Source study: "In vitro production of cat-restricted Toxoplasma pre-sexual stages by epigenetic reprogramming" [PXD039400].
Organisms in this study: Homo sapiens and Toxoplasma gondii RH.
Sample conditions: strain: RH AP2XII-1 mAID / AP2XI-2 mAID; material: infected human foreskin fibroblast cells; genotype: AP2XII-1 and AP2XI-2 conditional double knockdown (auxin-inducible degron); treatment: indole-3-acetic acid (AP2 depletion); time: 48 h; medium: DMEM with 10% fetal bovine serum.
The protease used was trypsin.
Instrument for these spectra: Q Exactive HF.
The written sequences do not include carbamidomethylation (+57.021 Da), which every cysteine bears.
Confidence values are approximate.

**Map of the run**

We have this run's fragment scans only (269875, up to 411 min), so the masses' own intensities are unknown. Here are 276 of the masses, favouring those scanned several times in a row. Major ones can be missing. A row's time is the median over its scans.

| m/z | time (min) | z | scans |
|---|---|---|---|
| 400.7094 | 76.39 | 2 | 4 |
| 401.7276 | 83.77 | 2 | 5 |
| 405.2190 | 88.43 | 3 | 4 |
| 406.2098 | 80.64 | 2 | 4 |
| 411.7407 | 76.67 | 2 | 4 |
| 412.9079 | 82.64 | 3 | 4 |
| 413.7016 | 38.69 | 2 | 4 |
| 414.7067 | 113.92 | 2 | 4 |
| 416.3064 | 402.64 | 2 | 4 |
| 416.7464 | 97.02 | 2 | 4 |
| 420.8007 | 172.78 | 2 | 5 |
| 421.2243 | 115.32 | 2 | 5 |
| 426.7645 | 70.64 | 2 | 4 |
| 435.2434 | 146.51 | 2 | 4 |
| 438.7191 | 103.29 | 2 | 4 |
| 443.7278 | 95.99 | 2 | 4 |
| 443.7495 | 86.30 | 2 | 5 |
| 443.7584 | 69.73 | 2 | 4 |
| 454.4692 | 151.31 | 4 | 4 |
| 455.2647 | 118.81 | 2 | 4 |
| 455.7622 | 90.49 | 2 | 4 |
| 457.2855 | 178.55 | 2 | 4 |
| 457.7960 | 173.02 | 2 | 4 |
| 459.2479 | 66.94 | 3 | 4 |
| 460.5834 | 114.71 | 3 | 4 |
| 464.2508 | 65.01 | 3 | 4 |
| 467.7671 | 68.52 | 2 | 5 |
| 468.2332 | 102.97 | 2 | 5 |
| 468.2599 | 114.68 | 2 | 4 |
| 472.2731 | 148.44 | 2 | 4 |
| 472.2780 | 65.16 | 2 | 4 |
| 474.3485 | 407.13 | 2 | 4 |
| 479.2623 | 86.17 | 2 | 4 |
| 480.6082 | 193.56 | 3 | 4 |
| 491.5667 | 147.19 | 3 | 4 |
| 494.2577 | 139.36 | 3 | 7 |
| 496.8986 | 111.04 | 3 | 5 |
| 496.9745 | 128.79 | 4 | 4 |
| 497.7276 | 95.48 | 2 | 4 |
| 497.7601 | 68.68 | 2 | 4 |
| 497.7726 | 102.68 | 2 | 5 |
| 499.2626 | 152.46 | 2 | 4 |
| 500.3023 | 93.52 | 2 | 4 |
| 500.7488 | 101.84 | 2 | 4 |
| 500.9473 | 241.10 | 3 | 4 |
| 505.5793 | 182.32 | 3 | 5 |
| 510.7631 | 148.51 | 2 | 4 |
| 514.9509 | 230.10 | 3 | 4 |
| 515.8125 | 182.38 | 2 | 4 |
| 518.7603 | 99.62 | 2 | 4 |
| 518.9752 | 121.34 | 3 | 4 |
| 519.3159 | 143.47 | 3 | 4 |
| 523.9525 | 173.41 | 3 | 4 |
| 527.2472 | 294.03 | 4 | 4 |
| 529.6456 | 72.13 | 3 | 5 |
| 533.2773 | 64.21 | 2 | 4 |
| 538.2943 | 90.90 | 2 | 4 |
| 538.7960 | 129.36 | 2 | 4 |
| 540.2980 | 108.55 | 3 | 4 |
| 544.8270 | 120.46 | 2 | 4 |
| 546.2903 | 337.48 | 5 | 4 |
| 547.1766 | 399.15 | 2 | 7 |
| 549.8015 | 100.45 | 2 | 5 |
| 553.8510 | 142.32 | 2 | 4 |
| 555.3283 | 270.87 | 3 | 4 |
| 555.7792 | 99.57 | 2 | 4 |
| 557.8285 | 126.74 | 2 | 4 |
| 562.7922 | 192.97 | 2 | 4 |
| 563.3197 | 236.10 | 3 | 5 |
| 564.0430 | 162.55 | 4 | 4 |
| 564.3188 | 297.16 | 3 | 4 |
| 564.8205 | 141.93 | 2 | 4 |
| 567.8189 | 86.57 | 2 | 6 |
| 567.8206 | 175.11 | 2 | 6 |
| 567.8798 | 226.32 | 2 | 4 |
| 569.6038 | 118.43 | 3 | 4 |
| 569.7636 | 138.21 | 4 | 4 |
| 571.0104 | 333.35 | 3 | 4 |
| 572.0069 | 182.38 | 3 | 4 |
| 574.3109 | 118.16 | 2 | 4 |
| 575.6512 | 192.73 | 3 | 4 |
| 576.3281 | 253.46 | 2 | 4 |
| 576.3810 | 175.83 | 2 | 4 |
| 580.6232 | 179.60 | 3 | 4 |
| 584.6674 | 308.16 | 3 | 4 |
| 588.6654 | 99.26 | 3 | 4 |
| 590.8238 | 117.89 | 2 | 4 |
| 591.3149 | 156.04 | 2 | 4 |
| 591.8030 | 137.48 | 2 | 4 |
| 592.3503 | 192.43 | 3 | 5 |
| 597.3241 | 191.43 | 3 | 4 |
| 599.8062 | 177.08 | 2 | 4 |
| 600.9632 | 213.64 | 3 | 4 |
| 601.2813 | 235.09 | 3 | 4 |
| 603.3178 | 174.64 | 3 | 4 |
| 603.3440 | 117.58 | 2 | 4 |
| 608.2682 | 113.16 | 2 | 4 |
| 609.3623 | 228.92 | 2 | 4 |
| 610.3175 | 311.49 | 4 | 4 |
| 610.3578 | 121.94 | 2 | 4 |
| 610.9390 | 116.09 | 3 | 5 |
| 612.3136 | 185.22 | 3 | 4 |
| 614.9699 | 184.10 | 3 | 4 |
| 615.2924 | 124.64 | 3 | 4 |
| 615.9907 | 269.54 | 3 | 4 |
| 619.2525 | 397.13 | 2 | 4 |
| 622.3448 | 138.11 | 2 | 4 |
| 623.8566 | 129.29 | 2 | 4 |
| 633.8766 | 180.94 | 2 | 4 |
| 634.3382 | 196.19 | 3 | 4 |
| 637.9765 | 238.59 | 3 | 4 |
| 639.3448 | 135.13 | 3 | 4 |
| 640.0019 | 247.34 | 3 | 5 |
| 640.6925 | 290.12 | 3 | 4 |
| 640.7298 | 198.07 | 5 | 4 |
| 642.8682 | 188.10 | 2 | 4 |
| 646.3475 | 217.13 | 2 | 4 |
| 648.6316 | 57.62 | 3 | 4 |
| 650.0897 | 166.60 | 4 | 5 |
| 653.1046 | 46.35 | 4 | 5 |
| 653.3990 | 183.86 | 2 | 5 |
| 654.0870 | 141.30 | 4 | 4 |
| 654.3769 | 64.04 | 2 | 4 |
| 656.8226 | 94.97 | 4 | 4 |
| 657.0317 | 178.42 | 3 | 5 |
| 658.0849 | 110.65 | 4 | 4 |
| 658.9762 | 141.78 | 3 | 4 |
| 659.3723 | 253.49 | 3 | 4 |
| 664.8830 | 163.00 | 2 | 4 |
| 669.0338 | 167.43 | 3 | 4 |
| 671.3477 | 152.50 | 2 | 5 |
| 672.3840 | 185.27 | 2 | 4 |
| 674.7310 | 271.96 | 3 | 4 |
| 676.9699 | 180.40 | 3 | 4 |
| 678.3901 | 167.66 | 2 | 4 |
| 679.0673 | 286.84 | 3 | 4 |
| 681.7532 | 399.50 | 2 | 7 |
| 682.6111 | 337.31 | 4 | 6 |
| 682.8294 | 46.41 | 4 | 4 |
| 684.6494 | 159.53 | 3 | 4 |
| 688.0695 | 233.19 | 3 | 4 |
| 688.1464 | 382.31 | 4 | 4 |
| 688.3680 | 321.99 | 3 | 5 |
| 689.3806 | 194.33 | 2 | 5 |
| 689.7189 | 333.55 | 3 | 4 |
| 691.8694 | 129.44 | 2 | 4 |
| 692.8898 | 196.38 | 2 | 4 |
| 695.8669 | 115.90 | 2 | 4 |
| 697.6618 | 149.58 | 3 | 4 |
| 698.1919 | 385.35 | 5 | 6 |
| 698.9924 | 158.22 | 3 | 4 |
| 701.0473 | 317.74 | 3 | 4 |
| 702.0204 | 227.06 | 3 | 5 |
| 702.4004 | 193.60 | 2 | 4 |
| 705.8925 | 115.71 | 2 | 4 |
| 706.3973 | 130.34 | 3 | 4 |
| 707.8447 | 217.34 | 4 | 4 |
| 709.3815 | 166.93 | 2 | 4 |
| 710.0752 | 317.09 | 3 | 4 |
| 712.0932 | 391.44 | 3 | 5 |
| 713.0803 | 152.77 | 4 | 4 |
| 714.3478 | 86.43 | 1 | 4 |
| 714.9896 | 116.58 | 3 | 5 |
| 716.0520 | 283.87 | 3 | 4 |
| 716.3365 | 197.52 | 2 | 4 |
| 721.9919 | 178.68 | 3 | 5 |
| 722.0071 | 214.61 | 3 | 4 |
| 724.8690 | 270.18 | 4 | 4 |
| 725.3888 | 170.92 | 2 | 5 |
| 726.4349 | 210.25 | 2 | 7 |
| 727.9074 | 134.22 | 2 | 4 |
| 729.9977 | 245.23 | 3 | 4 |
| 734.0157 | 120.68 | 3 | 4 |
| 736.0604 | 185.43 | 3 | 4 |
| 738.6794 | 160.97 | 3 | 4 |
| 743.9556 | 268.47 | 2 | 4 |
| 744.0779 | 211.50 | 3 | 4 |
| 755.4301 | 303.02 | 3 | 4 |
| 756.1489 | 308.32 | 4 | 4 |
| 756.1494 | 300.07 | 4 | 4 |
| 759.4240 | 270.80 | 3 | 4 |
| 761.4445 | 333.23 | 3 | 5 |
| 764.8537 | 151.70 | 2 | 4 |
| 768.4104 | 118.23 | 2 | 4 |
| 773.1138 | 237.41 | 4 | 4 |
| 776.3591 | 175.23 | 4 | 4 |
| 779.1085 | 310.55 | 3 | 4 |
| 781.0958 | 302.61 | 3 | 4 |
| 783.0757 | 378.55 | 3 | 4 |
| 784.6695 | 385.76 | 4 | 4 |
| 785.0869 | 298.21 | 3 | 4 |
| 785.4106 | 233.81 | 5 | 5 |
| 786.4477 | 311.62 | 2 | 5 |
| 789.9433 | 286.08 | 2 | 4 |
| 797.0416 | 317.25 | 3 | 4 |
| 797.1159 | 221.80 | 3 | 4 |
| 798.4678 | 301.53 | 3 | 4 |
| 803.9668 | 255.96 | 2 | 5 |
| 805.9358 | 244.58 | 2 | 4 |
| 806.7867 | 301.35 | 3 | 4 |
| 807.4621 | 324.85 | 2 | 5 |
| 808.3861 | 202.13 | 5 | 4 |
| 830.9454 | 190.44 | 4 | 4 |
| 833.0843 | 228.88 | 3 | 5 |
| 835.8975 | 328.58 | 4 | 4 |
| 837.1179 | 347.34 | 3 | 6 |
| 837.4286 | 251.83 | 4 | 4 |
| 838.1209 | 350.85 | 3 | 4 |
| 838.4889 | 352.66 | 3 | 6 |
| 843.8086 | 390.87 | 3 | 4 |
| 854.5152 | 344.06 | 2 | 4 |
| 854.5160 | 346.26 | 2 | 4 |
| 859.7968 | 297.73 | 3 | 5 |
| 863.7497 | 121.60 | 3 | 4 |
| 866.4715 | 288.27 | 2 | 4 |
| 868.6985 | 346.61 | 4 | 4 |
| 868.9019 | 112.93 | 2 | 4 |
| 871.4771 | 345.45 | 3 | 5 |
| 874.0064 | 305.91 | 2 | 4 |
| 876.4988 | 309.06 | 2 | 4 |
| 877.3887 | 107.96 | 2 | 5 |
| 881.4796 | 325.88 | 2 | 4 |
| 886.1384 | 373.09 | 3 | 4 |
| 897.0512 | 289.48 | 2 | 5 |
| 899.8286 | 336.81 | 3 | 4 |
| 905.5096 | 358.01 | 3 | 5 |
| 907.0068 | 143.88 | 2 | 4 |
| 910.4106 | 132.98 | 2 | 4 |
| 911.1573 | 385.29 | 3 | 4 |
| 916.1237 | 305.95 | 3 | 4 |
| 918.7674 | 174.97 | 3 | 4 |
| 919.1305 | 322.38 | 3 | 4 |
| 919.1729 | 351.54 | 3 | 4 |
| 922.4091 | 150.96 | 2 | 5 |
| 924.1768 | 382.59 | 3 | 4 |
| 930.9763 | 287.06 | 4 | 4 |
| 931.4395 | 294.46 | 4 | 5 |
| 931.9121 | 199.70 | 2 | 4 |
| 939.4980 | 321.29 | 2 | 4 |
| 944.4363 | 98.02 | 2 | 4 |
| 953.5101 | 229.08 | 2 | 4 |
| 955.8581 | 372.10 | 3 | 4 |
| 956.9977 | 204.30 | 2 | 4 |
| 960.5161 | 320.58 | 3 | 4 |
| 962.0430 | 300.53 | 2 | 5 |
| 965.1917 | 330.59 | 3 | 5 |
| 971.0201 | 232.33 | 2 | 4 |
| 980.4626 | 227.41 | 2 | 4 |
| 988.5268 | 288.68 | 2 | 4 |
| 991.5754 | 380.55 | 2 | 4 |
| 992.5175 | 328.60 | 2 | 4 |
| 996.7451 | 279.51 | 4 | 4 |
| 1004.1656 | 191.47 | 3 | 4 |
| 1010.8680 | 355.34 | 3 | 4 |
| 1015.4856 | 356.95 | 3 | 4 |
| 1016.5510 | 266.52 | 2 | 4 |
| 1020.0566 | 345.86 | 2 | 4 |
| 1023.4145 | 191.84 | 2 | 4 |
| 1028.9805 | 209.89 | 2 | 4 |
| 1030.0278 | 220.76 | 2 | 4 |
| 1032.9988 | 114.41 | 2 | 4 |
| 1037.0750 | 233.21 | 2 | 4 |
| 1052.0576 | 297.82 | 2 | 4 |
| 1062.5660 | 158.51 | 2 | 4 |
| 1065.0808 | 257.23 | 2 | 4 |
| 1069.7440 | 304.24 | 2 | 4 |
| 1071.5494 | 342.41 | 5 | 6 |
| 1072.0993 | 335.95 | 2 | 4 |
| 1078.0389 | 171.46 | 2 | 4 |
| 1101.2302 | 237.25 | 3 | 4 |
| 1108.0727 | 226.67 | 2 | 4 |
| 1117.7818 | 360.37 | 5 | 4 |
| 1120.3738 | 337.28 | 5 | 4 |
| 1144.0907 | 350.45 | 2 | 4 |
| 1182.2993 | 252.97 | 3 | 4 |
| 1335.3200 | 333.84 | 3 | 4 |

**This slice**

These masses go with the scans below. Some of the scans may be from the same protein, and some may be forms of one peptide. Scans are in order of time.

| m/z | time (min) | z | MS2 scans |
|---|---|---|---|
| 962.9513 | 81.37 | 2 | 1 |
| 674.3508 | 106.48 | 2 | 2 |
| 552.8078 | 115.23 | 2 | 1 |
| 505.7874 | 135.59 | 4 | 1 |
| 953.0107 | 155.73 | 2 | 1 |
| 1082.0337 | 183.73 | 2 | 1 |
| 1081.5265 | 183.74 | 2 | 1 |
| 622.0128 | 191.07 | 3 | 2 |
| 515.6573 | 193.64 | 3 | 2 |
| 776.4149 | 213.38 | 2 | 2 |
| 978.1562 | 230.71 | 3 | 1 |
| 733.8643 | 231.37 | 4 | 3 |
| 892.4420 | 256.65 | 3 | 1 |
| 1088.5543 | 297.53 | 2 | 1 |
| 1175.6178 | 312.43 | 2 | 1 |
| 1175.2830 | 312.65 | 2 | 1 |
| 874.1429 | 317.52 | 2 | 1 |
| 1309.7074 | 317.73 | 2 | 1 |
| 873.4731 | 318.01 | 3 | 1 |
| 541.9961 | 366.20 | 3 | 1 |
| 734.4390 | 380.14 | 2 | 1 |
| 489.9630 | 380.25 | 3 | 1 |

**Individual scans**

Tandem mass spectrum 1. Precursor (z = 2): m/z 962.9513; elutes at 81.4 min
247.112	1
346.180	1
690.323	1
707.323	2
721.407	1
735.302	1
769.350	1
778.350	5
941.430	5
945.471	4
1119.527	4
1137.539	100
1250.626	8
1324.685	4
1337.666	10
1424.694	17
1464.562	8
Interpreted peaks:
- 707.323: y6
- 769.350: b8-H2O
- 778.350: y7
- 941.430: y8
- 1119.527: y10-H2O
- 1137.539: y10
- 1250.626: y11
- 1337.666: y12
- 1424.694: y13
Call: GADQQSSIPVYAQMEGSR as its M+1 isotope
Reliability: 0.90
Alternatives: n/a
Protein: Transmembrane protein (BN1205_056640, V4ZDB4, Toxoplasma gondii)

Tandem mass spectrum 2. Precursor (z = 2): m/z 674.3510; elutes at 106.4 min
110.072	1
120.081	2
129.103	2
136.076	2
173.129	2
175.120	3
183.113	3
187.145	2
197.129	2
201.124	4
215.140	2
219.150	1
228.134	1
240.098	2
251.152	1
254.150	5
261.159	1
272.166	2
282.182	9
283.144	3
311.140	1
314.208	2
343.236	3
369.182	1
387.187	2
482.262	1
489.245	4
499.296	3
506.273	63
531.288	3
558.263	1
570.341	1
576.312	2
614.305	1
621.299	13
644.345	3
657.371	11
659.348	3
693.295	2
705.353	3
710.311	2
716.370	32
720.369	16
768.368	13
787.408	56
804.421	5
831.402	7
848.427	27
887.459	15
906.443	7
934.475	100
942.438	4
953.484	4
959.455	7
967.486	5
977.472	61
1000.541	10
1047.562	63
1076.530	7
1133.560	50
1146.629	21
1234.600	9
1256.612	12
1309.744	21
Interpreted peaks:
- 120.081: imm F
- 175.120: y1
- 187.145: a2
- 197.129: b2-H2O
- 215.140: b2
- 254.150: b3-H2O
- 387.187: int(TGVE)
- 482.262: b5-H2O
- 506.273: y4
- 621.299: y5
- 720.369: y6
- 831.402: y7-NH3
- 848.427: y7
- 959.455: y8-H2O
- 977.472: y8
- 1076.530: y9
- 1133.560: y10
- 1234.600: y11
Call: LTGVEQVDPFSR
Reliability: 0.99
Alternatives: n/a
Protein: Transmembrane protein (BN1205_056640, V4ZDB4, Toxoplasma gondii)
Likely interfering peptide: VTVLFAGQNIER (2+), giving b2 201.124, y4 531.288, y5 659.348, y6 716.370, y7 787.408, y8 934.475, y9 1047.562, y10 1146.629

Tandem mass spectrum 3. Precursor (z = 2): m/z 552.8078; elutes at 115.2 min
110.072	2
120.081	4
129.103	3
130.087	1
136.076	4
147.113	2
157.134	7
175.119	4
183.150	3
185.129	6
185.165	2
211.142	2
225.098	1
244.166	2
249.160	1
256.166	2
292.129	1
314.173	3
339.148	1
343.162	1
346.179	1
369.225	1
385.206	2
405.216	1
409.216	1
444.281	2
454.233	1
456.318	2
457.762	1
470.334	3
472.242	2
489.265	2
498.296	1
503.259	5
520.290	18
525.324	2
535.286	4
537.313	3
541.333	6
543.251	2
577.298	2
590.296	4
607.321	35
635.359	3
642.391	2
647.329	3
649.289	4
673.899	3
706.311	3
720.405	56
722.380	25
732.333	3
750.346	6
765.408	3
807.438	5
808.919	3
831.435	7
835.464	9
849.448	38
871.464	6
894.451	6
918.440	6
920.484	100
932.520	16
Interpreted peaks:
- 120.081: imm F
- 157.134: a2
- 175.119: y1
- 185.129: b2
- 256.166: b3
- 314.173: int(LAE)
- 346.179: int(PFT)
- 385.206: b4
- 498.296: b5
- 503.259: y4-NH3
- 520.290: y4
- 590.296: y5-NH3
- 607.321: y5
- 720.405: y6
- 831.435: y7-H2O
- 849.448: y7
- 920.484: y8
Call: ALAELSPFTR
Reliability: 0.99
Alternatives: n/a
Protein: Transmembrane protein (BN1205_056640, V4ZDB4, Toxoplasma gondii)

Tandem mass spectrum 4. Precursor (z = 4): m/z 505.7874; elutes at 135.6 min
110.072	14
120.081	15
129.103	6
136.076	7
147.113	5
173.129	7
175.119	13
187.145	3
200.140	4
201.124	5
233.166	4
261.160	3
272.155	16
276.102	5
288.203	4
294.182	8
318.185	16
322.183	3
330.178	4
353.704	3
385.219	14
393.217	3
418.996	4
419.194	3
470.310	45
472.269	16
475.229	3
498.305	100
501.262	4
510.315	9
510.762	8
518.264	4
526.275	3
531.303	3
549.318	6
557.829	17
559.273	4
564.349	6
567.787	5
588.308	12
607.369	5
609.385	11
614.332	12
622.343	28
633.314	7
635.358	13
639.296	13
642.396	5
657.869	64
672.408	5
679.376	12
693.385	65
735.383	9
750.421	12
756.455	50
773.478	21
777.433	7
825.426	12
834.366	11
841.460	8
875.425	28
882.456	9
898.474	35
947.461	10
Interpreted peaks:
- 110.072: imm H
- 120.081: imm F
- 175.119: y1
- 233.166: int(IF-CO)
- 261.160: int(IF)
- 318.185: b5++
- 353.704: b6++
- 385.219: b3
- 470.310: a4
- 498.305: b4
- 510.315: y4-NH3
- 510.762: b9++
- 549.318: y9-NH3++
- 557.829: y9++
- 559.273: b10-NH3++
- 567.787: b10++
- 607.369: a5
- 609.385: y5-NH3
- 622.343: y10++
- 635.358: b5
- 657.869: y11++
- 693.385: y12++
- 756.455: y6-NH3
- 773.478: y6
- 777.433: b7
Call: RDLIHAAENNIFVVRPR
Reliability: 0.99
Alternatives: n/a
Protein: Transmembrane protein (BN1205_056640, V4ZDB4, Toxoplasma gondii)

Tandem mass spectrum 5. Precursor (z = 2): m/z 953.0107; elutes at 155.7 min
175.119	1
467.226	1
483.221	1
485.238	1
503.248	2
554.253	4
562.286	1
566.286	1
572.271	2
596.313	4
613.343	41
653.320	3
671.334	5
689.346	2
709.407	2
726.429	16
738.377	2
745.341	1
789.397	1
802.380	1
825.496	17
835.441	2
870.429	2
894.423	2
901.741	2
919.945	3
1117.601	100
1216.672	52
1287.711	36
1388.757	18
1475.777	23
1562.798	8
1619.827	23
Interpreted peaks:
- 175.119: y1
- 596.313: y6-NH3
- 613.343: y6
- 671.334: b8-H2O
- 689.346: b8
- 709.407: y7-NH3
- 726.429: y7
- 825.496: y8
- 1117.601: y10
- 1216.672: y11
- 1287.711: y12
- 1388.757: y13
- 1475.777: y14
- 1619.827: y16
Call: VSVGSSTAVYEVLPGNIGR
Reliability: 0.99
Alternatives: n/a
Protein: Transmembrane protein (BN1205_056640, V4ZDB4, Toxoplasma gondii)

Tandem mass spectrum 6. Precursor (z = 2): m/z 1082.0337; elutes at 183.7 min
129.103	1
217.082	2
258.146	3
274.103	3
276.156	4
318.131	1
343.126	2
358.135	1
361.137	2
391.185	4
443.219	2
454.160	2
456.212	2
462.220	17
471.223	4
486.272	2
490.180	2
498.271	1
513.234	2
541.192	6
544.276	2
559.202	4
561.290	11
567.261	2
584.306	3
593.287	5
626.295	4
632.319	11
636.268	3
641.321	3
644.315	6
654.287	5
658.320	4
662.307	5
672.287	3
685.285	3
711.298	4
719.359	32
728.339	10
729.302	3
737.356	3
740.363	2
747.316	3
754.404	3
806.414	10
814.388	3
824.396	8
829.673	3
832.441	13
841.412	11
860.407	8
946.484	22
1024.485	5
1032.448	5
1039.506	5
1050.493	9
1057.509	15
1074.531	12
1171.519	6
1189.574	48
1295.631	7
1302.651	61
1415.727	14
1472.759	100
Interpreted peaks:
- 129.103: y1-H2O
- 217.082: b2
- 258.146: y2-H2O
- 274.103: int(TGD)
- 276.156: y2
- 318.131: b3
- 358.135: int(DQN)
- 361.137: int(TGDS)
- 391.185: y3
- 462.220: y4
- 471.223: int(LDQN)
- 490.180: b5
- 559.202: b6-H2O
- 561.290: y5
- 632.319: y6
- 672.287: b7-H2O
- 719.359: y7
- 729.302: b8-H2O
- 747.316: b8
- 832.441: y8
- 860.407: b9
- 946.484: y9
- 1057.509: y10-NH3
- 1074.531: y10
- 1189.574: y11
- 1302.651: y12
- 1415.727: y13
- 1472.759: y14
Call: SETGDSLGLLDQNISAVADEK as its M+1 isotope
Reliability: 0.99
Alternatives: n/a
Protein: Transmembrane protein (BN1205_056640, V4ZDB4, Toxoplasma gondii)

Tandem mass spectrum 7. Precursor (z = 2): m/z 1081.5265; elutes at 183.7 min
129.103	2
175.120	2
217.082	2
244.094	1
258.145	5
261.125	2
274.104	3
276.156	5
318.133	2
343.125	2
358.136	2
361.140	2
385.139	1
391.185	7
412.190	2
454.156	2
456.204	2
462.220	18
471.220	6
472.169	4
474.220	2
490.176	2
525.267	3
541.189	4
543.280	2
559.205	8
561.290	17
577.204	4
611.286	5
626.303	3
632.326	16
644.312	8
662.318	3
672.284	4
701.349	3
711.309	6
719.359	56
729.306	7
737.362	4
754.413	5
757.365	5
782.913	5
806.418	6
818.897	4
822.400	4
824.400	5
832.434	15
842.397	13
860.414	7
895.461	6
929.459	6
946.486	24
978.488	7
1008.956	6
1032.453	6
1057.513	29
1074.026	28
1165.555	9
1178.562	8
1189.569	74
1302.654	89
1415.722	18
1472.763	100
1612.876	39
Interpreted peaks:
- 129.103: y1-H2O
- 217.082: b2
- 244.094: int(DQ)
- 258.145: y2-H2O
- 274.104: int(TGD)
- 276.156: y2
- 318.133: b3
- 358.136: int(DQN)
- 391.185: y3
- 462.220: y4
- 471.220: int(LDQN)
- 472.169: b5-H2O
- 490.176: b5
- 543.280: y5-H2O
- 559.205: b6-H2O
- 561.290: y5
- 577.204: b6
- 632.326: y6
- 672.284: b7-H2O
- 701.349: y7-H2O
- 719.359: y7
- 729.306: b8-H2O
- 832.434: y8
- 842.397: b9-H2O
- 929.459: y9-NH3
- 946.486: y9
- 1057.513: y10-NH3
- 1189.569: y11
- 1302.654: y12
- 1472.763: y14
Call: SETGDSLGLLDQNISAVADEK
Reliability: 0.99
Alternatives: n/a
Protein: Transmembrane protein (BN1205_056640, V4ZDB4, Toxoplasma gondii)

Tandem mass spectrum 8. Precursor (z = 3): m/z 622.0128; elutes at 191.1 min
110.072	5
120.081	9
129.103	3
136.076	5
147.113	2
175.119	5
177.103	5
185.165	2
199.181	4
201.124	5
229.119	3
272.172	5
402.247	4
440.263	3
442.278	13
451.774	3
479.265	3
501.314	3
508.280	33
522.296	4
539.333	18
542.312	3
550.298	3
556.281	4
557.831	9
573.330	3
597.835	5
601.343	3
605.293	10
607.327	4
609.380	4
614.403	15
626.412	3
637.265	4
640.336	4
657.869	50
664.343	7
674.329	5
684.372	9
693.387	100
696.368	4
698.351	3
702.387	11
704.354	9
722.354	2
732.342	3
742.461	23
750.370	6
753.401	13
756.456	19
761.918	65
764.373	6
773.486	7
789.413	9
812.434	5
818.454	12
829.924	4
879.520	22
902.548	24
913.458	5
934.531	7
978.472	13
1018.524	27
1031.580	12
Against scan 4, this peptide measures about 156.10 Da lighter. Recurring here: that scan's y1, y6, y9++, y11++ and y12++. Moved by the same mass: scan 4's b3 to 229.119 (b2 here), b5 to 479.265 (b4 here).
Interpreted peaks:
- 110.072: imm H
- 120.081: imm F
- 175.119: y1
- 201.124: a2
- 229.119: b2
- 272.172: y2
- 479.265: b4
- 508.280: y13+++
- 550.298: b5
- 557.831: y9++
- 609.380: y5-NH3
- 626.412: y5
- 657.869: y11++
- 693.387: y12++
- 750.370: b7
- 753.401: y13-NH3++
- 756.456: y6-NH3
- 761.918: y13++
- 773.486: y6
- 818.454: y14++
- 978.472: b9
Call: DLIHAAENNIFVVRPR
Reliability: 0.99
Alternatives: n/a
Protein: Transmembrane protein (BN1205_056640, V4ZDB4, Toxoplasma gondii)

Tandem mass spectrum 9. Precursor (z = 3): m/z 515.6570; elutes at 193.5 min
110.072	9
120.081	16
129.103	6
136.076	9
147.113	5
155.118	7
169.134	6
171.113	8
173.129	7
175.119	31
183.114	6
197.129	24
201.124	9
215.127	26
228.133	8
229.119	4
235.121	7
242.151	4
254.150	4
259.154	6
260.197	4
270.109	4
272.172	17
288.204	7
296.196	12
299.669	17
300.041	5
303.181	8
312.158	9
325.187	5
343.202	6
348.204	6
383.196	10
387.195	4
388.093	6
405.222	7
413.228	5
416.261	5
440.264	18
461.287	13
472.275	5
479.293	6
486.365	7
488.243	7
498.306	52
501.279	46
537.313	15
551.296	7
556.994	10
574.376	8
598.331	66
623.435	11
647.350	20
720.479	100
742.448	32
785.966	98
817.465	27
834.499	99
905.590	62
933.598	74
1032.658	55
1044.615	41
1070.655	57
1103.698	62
Interpreted peaks:
- 110.072: imm H
- 129.103: y1-H2O
- 147.113: y1
- 171.113: b2
- 242.151: b3
- 260.197: y2
- 348.204: int(PHL)
- 416.261: y7-NH3++
- 461.287: int(PHLL)
- 486.365: y4
- 574.376: int(PHLLL)
- 720.479: y6
- 1032.658: y9
- 1103.698: y10
Call: IGASLAALQPHLLLK
Reliability: 0.99
Alternatives: n/a
Protein: Transmembrane protein (BN1205_056640, V4ZDB4, Toxoplasma gondii)

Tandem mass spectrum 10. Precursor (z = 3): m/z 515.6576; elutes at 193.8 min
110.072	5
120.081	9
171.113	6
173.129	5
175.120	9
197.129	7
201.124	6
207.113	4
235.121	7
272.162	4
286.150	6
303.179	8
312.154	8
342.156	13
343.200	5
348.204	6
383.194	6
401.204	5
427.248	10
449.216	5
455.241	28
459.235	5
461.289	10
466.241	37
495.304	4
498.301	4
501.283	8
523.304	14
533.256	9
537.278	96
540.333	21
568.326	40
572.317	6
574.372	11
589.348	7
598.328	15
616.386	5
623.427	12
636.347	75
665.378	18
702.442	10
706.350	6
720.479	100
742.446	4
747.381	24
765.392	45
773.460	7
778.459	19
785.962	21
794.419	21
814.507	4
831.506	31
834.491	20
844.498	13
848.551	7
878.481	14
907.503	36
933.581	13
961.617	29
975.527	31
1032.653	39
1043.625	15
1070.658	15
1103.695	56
The same precursor as scan 9 and at about the same time. Shared peaks include that scan's b2, y6, y9 and y10.
Interpreted peaks:
- 110.072: imm H
- 171.113: b2
- 272.162: int(ASL)
- 343.200: int(ASLA)
- 348.204: int(PHL)
- 461.289: int(PHLL)
- 574.372: int(PHLLL)
- 623.427: y5
- 720.479: y6
- 831.506: y7-NH3
- 848.551: y7
- 961.617: y8
- 1032.653: y9
- 1103.695: y10
Call: IGASLAALQPHLLLK
Reliability: 0.99
Alternatives: n/a
Protein: Transmembrane protein (BN1205_056640, V4ZDB4, Toxoplasma gondii)
Likely interfering peptide: LGFHLPLEVAYQR (3+), giving y1 175.120, y2 303.179, b4 455.241, y3 466.241, y4 537.278, b5 568.326, y5 636.347, b6 665.378, y6 765.392, b7 778.459, b8 907.503, y8 975.527

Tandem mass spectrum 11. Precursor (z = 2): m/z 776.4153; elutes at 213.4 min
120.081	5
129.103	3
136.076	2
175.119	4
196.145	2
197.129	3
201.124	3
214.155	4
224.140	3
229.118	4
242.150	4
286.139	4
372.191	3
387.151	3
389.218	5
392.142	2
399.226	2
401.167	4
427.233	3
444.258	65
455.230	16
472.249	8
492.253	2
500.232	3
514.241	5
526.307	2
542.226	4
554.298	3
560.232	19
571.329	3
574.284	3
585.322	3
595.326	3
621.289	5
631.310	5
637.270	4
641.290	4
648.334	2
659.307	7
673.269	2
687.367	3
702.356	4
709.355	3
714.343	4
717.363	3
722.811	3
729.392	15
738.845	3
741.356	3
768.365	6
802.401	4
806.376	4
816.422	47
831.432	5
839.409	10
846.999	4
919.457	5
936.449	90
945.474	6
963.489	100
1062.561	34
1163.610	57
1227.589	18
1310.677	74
Interpreted peaks:
- 120.081: imm F
- 175.119: y1
- 201.124: int(TV)
- 214.155: a2
- 224.140: b2-H2O
- 229.118: int(ID)
- 242.150: b2
- 286.139: int(GID)
- 372.191: b3-NH3
- 389.218: b3
- 427.233: y4-NH3
- 444.258: y4
- 571.329: b5-H2O
- 729.392: y7
- 816.422: y8
- 945.474: y9-H2O
- 963.489: y9
- 1062.561: y10
- 1163.610: y11
- 1310.677: y12
Call: QLFTVFSGIDPTAR
Reliability: 0.99
Alternatives: n/a
Protein: Transmembrane protein (BN1205_056640, V4ZDB4, Toxoplasma gondii)

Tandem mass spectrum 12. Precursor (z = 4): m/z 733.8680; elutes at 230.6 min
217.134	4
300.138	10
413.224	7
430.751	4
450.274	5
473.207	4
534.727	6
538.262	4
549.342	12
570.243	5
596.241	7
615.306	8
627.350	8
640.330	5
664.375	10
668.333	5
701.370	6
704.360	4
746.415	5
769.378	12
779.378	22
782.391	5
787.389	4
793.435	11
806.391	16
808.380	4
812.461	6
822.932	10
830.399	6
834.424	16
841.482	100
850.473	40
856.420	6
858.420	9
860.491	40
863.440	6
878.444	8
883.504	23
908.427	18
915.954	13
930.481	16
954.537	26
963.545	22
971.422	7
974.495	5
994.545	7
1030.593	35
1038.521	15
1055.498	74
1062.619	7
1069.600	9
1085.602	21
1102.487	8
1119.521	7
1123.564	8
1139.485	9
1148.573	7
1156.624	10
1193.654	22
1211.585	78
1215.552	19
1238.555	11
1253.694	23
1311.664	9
Interpreted peaks:
- 430.751: y8++
- 450.274: y4
- 549.342: y5
- 615.306: b5
- 664.375: y6
- 668.333: b6-H2O
- 746.415: y7-NH3
- 769.378: b7-H2O
- 787.389: b7
- 834.424: y15++
- 858.420: b8
- 860.491: y8
- 915.954: y16++
- 971.422: b17-H2O++
- 1030.593: y10
- 1193.654: y11
Call: EKDIEATAPFYYSSHYGLPVDVGFVK
Reliability: 0.90
Alternatives: n/a
Protein: Transmembrane protein (BN1205_056640, V4ZDB4, Toxoplasma gondii)

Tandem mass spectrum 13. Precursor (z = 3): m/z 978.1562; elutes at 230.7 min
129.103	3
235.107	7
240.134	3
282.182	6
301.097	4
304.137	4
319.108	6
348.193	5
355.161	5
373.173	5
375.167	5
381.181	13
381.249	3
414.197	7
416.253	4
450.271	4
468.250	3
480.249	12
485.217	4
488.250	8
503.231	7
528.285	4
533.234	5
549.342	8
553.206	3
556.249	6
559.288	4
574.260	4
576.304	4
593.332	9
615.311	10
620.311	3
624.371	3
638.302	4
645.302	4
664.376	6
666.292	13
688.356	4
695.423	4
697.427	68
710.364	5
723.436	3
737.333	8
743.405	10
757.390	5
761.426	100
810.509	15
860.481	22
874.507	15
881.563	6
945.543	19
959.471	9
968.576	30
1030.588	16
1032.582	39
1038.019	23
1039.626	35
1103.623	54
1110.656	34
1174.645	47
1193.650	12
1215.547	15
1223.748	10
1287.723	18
The same neutral mass as scan 12, at another charge and at about the same time. The peaks in common include that scan's y4, y5, y6, y8, y10 and y11.
Interpreted peaks:
- 129.103: y1-H2O
- 240.134: b2-H2O
- 355.161: b3-H2O
- 373.173: b3
- 450.271: y4
- 468.250: b4-H2O
- 549.342: y5
- 664.376: y6
- 860.481: y8
- 1030.588: y10
- 1038.019: y18++
- 1193.650: y11
Call: EKDIEATAPFYYSSHYGLPVDVGFVK
Reliability: 0.85
Alternatives: EKDIEATAPFYYSSHYGLVPDVGFVK [0.05]
Two adjacent residues could be the other way round.
Protein: Transmembrane protein (BN1205_056640, V4ZDB4, Toxoplasma gondii)
Likely interfering peptide: YAICSALAASALPALVM[+15.9949]SK (2+), giving b2 235.107, b3 348.193, y3 381.181, y4 480.249, y5 593.332, b6 666.292, y7 761.426, y8 874.507, y9 945.543, y10 1032.582, y12 1174.645

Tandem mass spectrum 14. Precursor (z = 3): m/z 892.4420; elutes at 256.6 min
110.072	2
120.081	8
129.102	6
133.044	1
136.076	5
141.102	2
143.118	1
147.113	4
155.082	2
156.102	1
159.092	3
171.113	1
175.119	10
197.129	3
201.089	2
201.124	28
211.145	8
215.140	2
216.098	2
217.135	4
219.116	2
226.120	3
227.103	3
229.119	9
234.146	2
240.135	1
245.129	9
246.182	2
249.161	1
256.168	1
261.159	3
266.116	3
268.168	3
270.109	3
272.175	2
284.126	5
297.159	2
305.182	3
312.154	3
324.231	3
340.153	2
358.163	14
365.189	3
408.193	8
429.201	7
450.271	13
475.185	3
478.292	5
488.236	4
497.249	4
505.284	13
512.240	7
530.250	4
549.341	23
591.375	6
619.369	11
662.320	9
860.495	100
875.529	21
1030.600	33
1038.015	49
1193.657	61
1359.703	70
Relative to scan 12, the neutral mass is about 257.14 Da lighter. Shared peaks include scan 12's y4, y5, y8, y10 and y11. Moved by the same mass: that scan's b5 to 358.163 (b3 here), b7 to 530.250 (b5 here).
Interpreted peaks:
- 110.072: imm H
- 120.081: imm F
- 129.102: y1-H2O
- 136.076: imm Y
- 143.118: int(GL-CO)
- 147.113: y1
- 171.113: int(GL)
- 197.129: y3++
- 201.089: int(EA)
- 201.124: a2
- 211.145: int(LP)
- 217.135: int(PF-CO)
- 229.119: b2
- 245.129: int(PF)
- 246.182: y2
- 268.168: int(GLP)
- 312.154: int(PVD)
- 340.153: b3-H2O
- 358.163: b3
- 408.193: int(PFY)
- 429.201: b4
- 450.271: y4
- 512.240: b5-H2O
- 530.250: b5
- 549.341: y5
- 860.495: y8
- 1030.600: y10
- 1038.015: y18++
- 1193.657: y11
Call: DIEATAPFYYSSHYGLPVDVGFVK
Reliability: 0.99
Alternatives: n/a
Protein: Transmembrane protein (BN1205_056640, V4ZDB4, Toxoplasma gondii)

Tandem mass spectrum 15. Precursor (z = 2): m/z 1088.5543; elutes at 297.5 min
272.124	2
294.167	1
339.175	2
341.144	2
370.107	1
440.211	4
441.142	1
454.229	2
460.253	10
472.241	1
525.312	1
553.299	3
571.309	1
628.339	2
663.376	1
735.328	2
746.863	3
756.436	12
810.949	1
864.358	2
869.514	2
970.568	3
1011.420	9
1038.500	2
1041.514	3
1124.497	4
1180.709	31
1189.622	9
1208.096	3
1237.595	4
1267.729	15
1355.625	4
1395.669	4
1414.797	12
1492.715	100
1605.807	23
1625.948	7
Interpreted peaks:
- 272.124: b3
- 454.229: b5-H2O
- 460.253: y4
- 472.241: b5
- 553.299: b6-H2O
- 571.309: b6
- 746.863: y13++
- 864.358: y7
- 1011.420: y8
- 1124.497: y9
- 1237.595: y10
- 1395.669: y12
- 1492.715: y13
- 1605.807: y14
Call: DGVLSVLPGTLLFECDPTSR
Reliability: 0.99
Alternatives: n/a
Protein: Transmembrane protein (BN1205_056640, V4ZDB4, Toxoplasma gondii)

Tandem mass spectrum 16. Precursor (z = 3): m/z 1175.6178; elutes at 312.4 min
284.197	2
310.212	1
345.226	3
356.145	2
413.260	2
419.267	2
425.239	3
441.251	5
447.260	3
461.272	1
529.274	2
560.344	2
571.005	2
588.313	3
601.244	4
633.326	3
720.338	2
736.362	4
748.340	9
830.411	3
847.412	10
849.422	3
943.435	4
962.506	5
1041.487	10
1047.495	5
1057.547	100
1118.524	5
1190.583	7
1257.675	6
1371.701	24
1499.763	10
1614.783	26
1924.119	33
Interpreted peaks:
- 284.197: b3
- 310.212: int(PVL)
- 345.226: y3
- 419.267: a4
- 425.239: int(PVLD)
- 441.251: int(PPFV)
- 447.260: b4
- 529.274: y10++
- 560.344: b5
- 588.313: y6
- 601.244: int(PTDTDA)
- 748.340: y7
- 847.412: y8
- 962.506: y19++
- 1057.547: y10
- 1257.675: y12
- 1371.701: y14
- 1499.763: y15
- 1614.783: y16
Call: LVAYIPTDTDAPPFVPVLDQGGSLPIVCGADIGR as its M+1 isotope
Reliability: 0.90
Alternatives: n/a
Protein: Transmembrane protein (BN1205_056640, V4ZDB4, Toxoplasma gondii)

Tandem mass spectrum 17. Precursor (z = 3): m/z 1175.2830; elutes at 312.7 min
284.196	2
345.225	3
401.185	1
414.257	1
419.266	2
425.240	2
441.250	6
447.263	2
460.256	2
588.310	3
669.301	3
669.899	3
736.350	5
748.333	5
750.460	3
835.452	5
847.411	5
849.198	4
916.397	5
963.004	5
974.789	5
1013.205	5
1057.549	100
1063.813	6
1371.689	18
Interpreted peaks:
- 284.196: b3
- 345.225: y3
- 419.266: a4
- 425.240: int(PVLD)
- 441.250: int(PPFV)
- 447.263: b4
- 460.256: y4
- 588.310: y6
- 748.333: y7
- 847.411: y8
- 1057.549: y10
- 1371.689: y14
Call: LVAYIPTDTDAPPFVPVLDQGGSLPIVCGADIGR
Reliability: 0.90
Alternatives: n/a
Protein: Transmembrane protein (BN1205_056640, V4ZDB4, Toxoplasma gondii)

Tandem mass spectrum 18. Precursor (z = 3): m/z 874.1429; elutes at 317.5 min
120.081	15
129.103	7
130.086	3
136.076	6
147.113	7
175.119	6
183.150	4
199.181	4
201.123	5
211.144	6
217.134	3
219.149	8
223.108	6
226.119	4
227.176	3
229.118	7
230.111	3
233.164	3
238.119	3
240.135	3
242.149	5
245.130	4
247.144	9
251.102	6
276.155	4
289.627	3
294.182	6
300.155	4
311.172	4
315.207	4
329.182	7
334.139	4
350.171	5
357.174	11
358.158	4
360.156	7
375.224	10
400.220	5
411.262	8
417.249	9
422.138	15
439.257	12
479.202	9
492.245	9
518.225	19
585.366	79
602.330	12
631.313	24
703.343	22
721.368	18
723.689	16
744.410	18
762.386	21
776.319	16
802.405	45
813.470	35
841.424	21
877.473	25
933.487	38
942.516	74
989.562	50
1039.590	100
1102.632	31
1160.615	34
Interpreted peaks:
- 120.081: imm F
- 129.103: y1-H2O
- 130.086: y1-NH3
- 136.076: imm Y
- 147.113: y1
- 223.108: a2
- 242.149: int(VAA)
- 251.102: b2
- 276.155: y2
- 311.172: int(TQV-H2O)
- 329.182: int(TQV)
- 334.139: int(GFE)
- 350.171: b3
- 358.158: int(EEV)
- 375.224: y3
- 400.220: int(ATQV)
- 439.257: int(EVPI)
- 492.245: b5
- 518.225: int(PSGFE)
- 585.366: y5
- 631.313: int(PSGFEL)
- 703.343: b7-H2O
- 802.405: b8-H2O
- 813.470: y7
- 942.516: y8
Call: SYVAATQVIPSGFELIEEVPIVEK as its M+2 isotope
Reliability: 0.90
Alternatives: n/a
Protein: Transmembrane protein (BN1205_056640, V4ZDB4, Toxoplasma gondii)

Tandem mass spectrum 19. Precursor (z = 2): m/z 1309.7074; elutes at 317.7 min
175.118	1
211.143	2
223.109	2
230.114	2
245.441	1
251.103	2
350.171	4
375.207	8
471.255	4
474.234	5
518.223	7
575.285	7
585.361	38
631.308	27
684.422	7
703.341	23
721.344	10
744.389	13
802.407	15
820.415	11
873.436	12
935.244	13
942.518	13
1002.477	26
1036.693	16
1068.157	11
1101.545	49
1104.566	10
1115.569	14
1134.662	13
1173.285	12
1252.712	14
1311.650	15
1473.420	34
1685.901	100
Interpreted peaks:
- 211.143: int(IP)
- 223.109: a2
- 230.114: int(TQ)
- 251.103: b2
- 350.171: b3
- 474.234: b5-H2O
- 518.223: int(PSGFE)
- 575.285: b6-H2O
- 585.361: y5
- 631.308: int(PSGFEL)
- 684.422: y6
- 703.341: b7-H2O
- 721.344: b7
- 802.407: b8-H2O
- 820.415: b8
- 942.518: y8
- 1685.901: y15
Call: SYVAATQVIPSGFELIEEVPIVEK
Reliability: 0.90
Alternatives: n/a
Protein: Transmembrane protein (BN1205_056640, V4ZDB4, Toxoplasma gondii)

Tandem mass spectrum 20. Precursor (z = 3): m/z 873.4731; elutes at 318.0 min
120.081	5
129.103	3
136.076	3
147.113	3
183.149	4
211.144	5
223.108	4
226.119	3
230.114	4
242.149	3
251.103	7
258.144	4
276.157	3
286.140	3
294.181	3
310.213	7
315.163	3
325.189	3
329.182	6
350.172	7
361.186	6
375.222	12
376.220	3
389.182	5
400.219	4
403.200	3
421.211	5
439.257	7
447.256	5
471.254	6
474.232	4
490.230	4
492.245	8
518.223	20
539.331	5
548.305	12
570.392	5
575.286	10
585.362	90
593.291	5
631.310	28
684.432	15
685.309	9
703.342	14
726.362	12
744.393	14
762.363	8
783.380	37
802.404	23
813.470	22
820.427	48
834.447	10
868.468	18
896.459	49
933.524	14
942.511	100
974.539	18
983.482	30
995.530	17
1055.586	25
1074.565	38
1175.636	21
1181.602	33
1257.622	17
The same neutral mass as scan 19, at another charge and at about the same time. The peaks in common include that scan's b2, b3, b8, y5, y6 and y8.
Interpreted peaks:
- 120.081: imm F
- 129.103: y1-H2O
- 136.076: imm Y
- 147.113: y1
- 183.149: int(IP-CO)
- 211.144: int(IP)
- 223.108: a2
- 230.114: int(TQ)
- 242.149: int(VAA)
- 251.103: b2
- 258.144: y2-H2O
- 276.157: y2
- 310.213: int(VIP)
- 329.182: int(TQV)
- 350.172: b3
- 375.222: y3
- 389.182: int(PSGF)
- 400.219: int(ATQV)
- 403.200: b4-H2O
- 421.211: b4
- 439.257: int(EVPI)
- 474.232: b5-H2O
- 492.245: b5
- 518.223: int(PSGFE)
- 575.286: b6-H2O
- 585.362: y5
- 593.291: b6
- 631.310: int(PSGFEL)
- 684.432: y6
- 703.342: b7-H2O
- 802.404: b8-H2O
- 813.470: y7
- 820.427: b8
- 834.447: y15-H2O++
- 942.511: y8
- 1055.586: y9
- 1175.636: y22-H2O++
Call: SYVAATQVIPSGFELIEEVPIVEK
Reliability: 0.99
Alternatives: n/a
Protein: Transmembrane protein (BN1205_056640, V4ZDB4, Toxoplasma gondii)

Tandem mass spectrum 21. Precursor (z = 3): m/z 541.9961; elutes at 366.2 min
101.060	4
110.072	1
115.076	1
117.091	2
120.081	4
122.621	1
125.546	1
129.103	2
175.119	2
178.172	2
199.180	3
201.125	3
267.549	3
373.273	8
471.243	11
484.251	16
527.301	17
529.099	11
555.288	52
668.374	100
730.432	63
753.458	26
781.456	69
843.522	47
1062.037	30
Interpreted peaks:
- 129.103: y1-H2O
- 471.243: int(LLED)
- 484.251: b4
- 555.288: b5
- 668.374: b6
- 730.432: y6
- 753.458: a7
- 781.456: b7
- 843.522: y7
Call: RTPEALLLLEDLLK
Reliability: 0.90
Alternatives: n/a
Protein: Transmembrane protein (BN1205_056640, V4ZDB4, Toxoplasma gondii)

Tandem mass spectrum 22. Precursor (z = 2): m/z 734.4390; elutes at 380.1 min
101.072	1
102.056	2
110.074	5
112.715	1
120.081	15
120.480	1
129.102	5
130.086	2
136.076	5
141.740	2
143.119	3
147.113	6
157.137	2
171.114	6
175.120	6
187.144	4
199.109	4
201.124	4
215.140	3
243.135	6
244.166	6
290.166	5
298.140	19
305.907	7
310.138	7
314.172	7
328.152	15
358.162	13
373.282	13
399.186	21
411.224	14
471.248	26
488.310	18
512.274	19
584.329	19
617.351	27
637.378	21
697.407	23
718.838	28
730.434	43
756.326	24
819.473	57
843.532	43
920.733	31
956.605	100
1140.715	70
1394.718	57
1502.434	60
Compared with scan 21, this peptide measures about 156.10 Da lighter. The peaks in common include scan 21's y6 and y7. Shifted by that mass: that scan's b4 to 328.152 (b3 here), b5 to 399.186 (b4 here), b6 to 512.274 (b5 here).
Interpreted peaks:
- 102.056: imm E
- 129.102: y1-H2O
- 130.086: y1-NH3
- 147.113: y1
- 171.114: a2
- 199.109: b2
- 215.140: int(LE-CO)
- 243.135: int(LE)
- 298.140: int(PEA)
- 310.138: b3-H2O
- 314.172: int(EAL)
- 328.152: b3
- 358.162: int(LED)
- 373.282: y3
- 399.186: b4
- 411.224: int(PEAL)
- 471.248: int(LLED)
- 488.310: y4
- 512.274: b5
- 617.351: y5
- 730.434: y6
- 843.532: y7
- 956.605: y8
- 1140.715: y10
Call: TPEALLLLEDLLK
Reliability: 0.99
Alternatives: n/a
Protein: Transmembrane protein (BN1205_056640, V4ZDB4, Toxoplasma gondii)

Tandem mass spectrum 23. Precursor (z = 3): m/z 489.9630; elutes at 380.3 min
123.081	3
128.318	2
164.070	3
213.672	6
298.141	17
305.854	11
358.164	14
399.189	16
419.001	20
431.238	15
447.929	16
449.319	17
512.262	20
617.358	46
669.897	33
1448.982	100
Same neutral mass as scan 22, at another charge and at about the same time. Shared peaks include scan 22's b4, b5 and y5.
Interpreted peaks:
- 298.141: int(PEA)
- 358.164: int(LED)
- 399.189: b4
- 512.262: b5
- 617.358: y5
Call: TPEALLLLEDLLK
Reliability: 0.90
Alternatives: n/a
Protein: Transmembrane protein (BN1205_056640, V4ZDB4, Toxoplasma gondii)

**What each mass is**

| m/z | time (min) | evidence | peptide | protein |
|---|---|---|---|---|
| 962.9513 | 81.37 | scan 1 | GADQQSSIPVYAQMEGSR as its M+1 isotope | Transmembrane protein (V4ZDB4) |
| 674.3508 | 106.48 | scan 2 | LTGVEQVDPFSR | Transmembrane protein (V4ZDB4) |
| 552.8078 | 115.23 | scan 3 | ALAELSPFTR | Transmembrane protein (V4ZDB4) |
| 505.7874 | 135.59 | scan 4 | RDLIHAAENNIFVVRPR | Transmembrane protein (V4ZDB4) |
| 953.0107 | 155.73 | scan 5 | VSVGSSTAVYEVLPGNIGR | Transmembrane protein (V4ZDB4) |
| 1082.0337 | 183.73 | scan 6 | SETGDSLGLLDQNISAVADEK as its M+1 isotope | Transmembrane protein (V4ZDB4) |
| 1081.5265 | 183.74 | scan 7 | SETGDSLGLLDQNISAVADEK | Transmembrane protein (V4ZDB4) |
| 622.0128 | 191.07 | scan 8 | DLIHAAENNIFVVRPR | Transmembrane protein (V4ZDB4) |
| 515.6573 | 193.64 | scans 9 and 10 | IGASLAALQPHLLLK | Transmembrane protein (V4ZDB4) |
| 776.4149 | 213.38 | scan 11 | QLFTVFSGIDPTAR | Transmembrane protein (V4ZDB4) |
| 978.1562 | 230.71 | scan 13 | EKDIEATAPFYYSSHYGLPVDVGFVK | Transmembrane protein (V4ZDB4) |
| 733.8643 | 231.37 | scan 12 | EKDIEATAPFYYSSHYGLPVDVGFVK | Transmembrane protein (V4ZDB4) |
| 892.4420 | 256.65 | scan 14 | DIEATAPFYYSSHYGLPVDVGFVK | Transmembrane protein (V4ZDB4) |
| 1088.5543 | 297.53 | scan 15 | DGVLSVLPGTLLFECDPTSR | Transmembrane protein (V4ZDB4) |
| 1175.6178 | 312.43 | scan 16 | LVAYIPTDTDAPPFVPVLDQGGSLPIVCGADIGR as its M+1 isotope | Transmembrane protein (V4ZDB4) |
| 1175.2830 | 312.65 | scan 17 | LVAYIPTDTDAPPFVPVLDQGGSLPIVCGADIGR | Transmembrane protein (V4ZDB4) |
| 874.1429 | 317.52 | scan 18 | SYVAATQVIPSGFELIEEVPIVEK as its M+2 isotope | Transmembrane protein (V4ZDB4) |
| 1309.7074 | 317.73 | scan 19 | SYVAATQVIPSGFELIEEVPIVEK | Transmembrane protein (V4ZDB4) |
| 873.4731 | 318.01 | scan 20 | SYVAATQVIPSGFELIEEVPIVEK | Transmembrane protein (V4ZDB4) |
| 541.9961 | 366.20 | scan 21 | RTPEALLLLEDLLK | Transmembrane protein (V4ZDB4) |
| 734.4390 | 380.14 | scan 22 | TPEALLLLEDLLK | Transmembrane protein (V4ZDB4) |
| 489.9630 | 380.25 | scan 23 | TPEALLLLEDLLK | Transmembrane protein (V4ZDB4) |

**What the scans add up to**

- Scans 1, 2, 3, 4, 5, 6, 7, 8, 9, 10, 11, 12, 13, 14, 15, 16, 17, 18, 19, 20, 21, 22 and 23: 16 peptides of Transmembrane protein (BN1205_056640, V4ZDB4, Toxoplasma gondii). These scans cover residues 50-73, 83-102, 110-143, 163-181, 225-236, 269-285, 307-327, 421-435, 518-535, 547-586, 597-610 and 620-629 of its 1981 residues.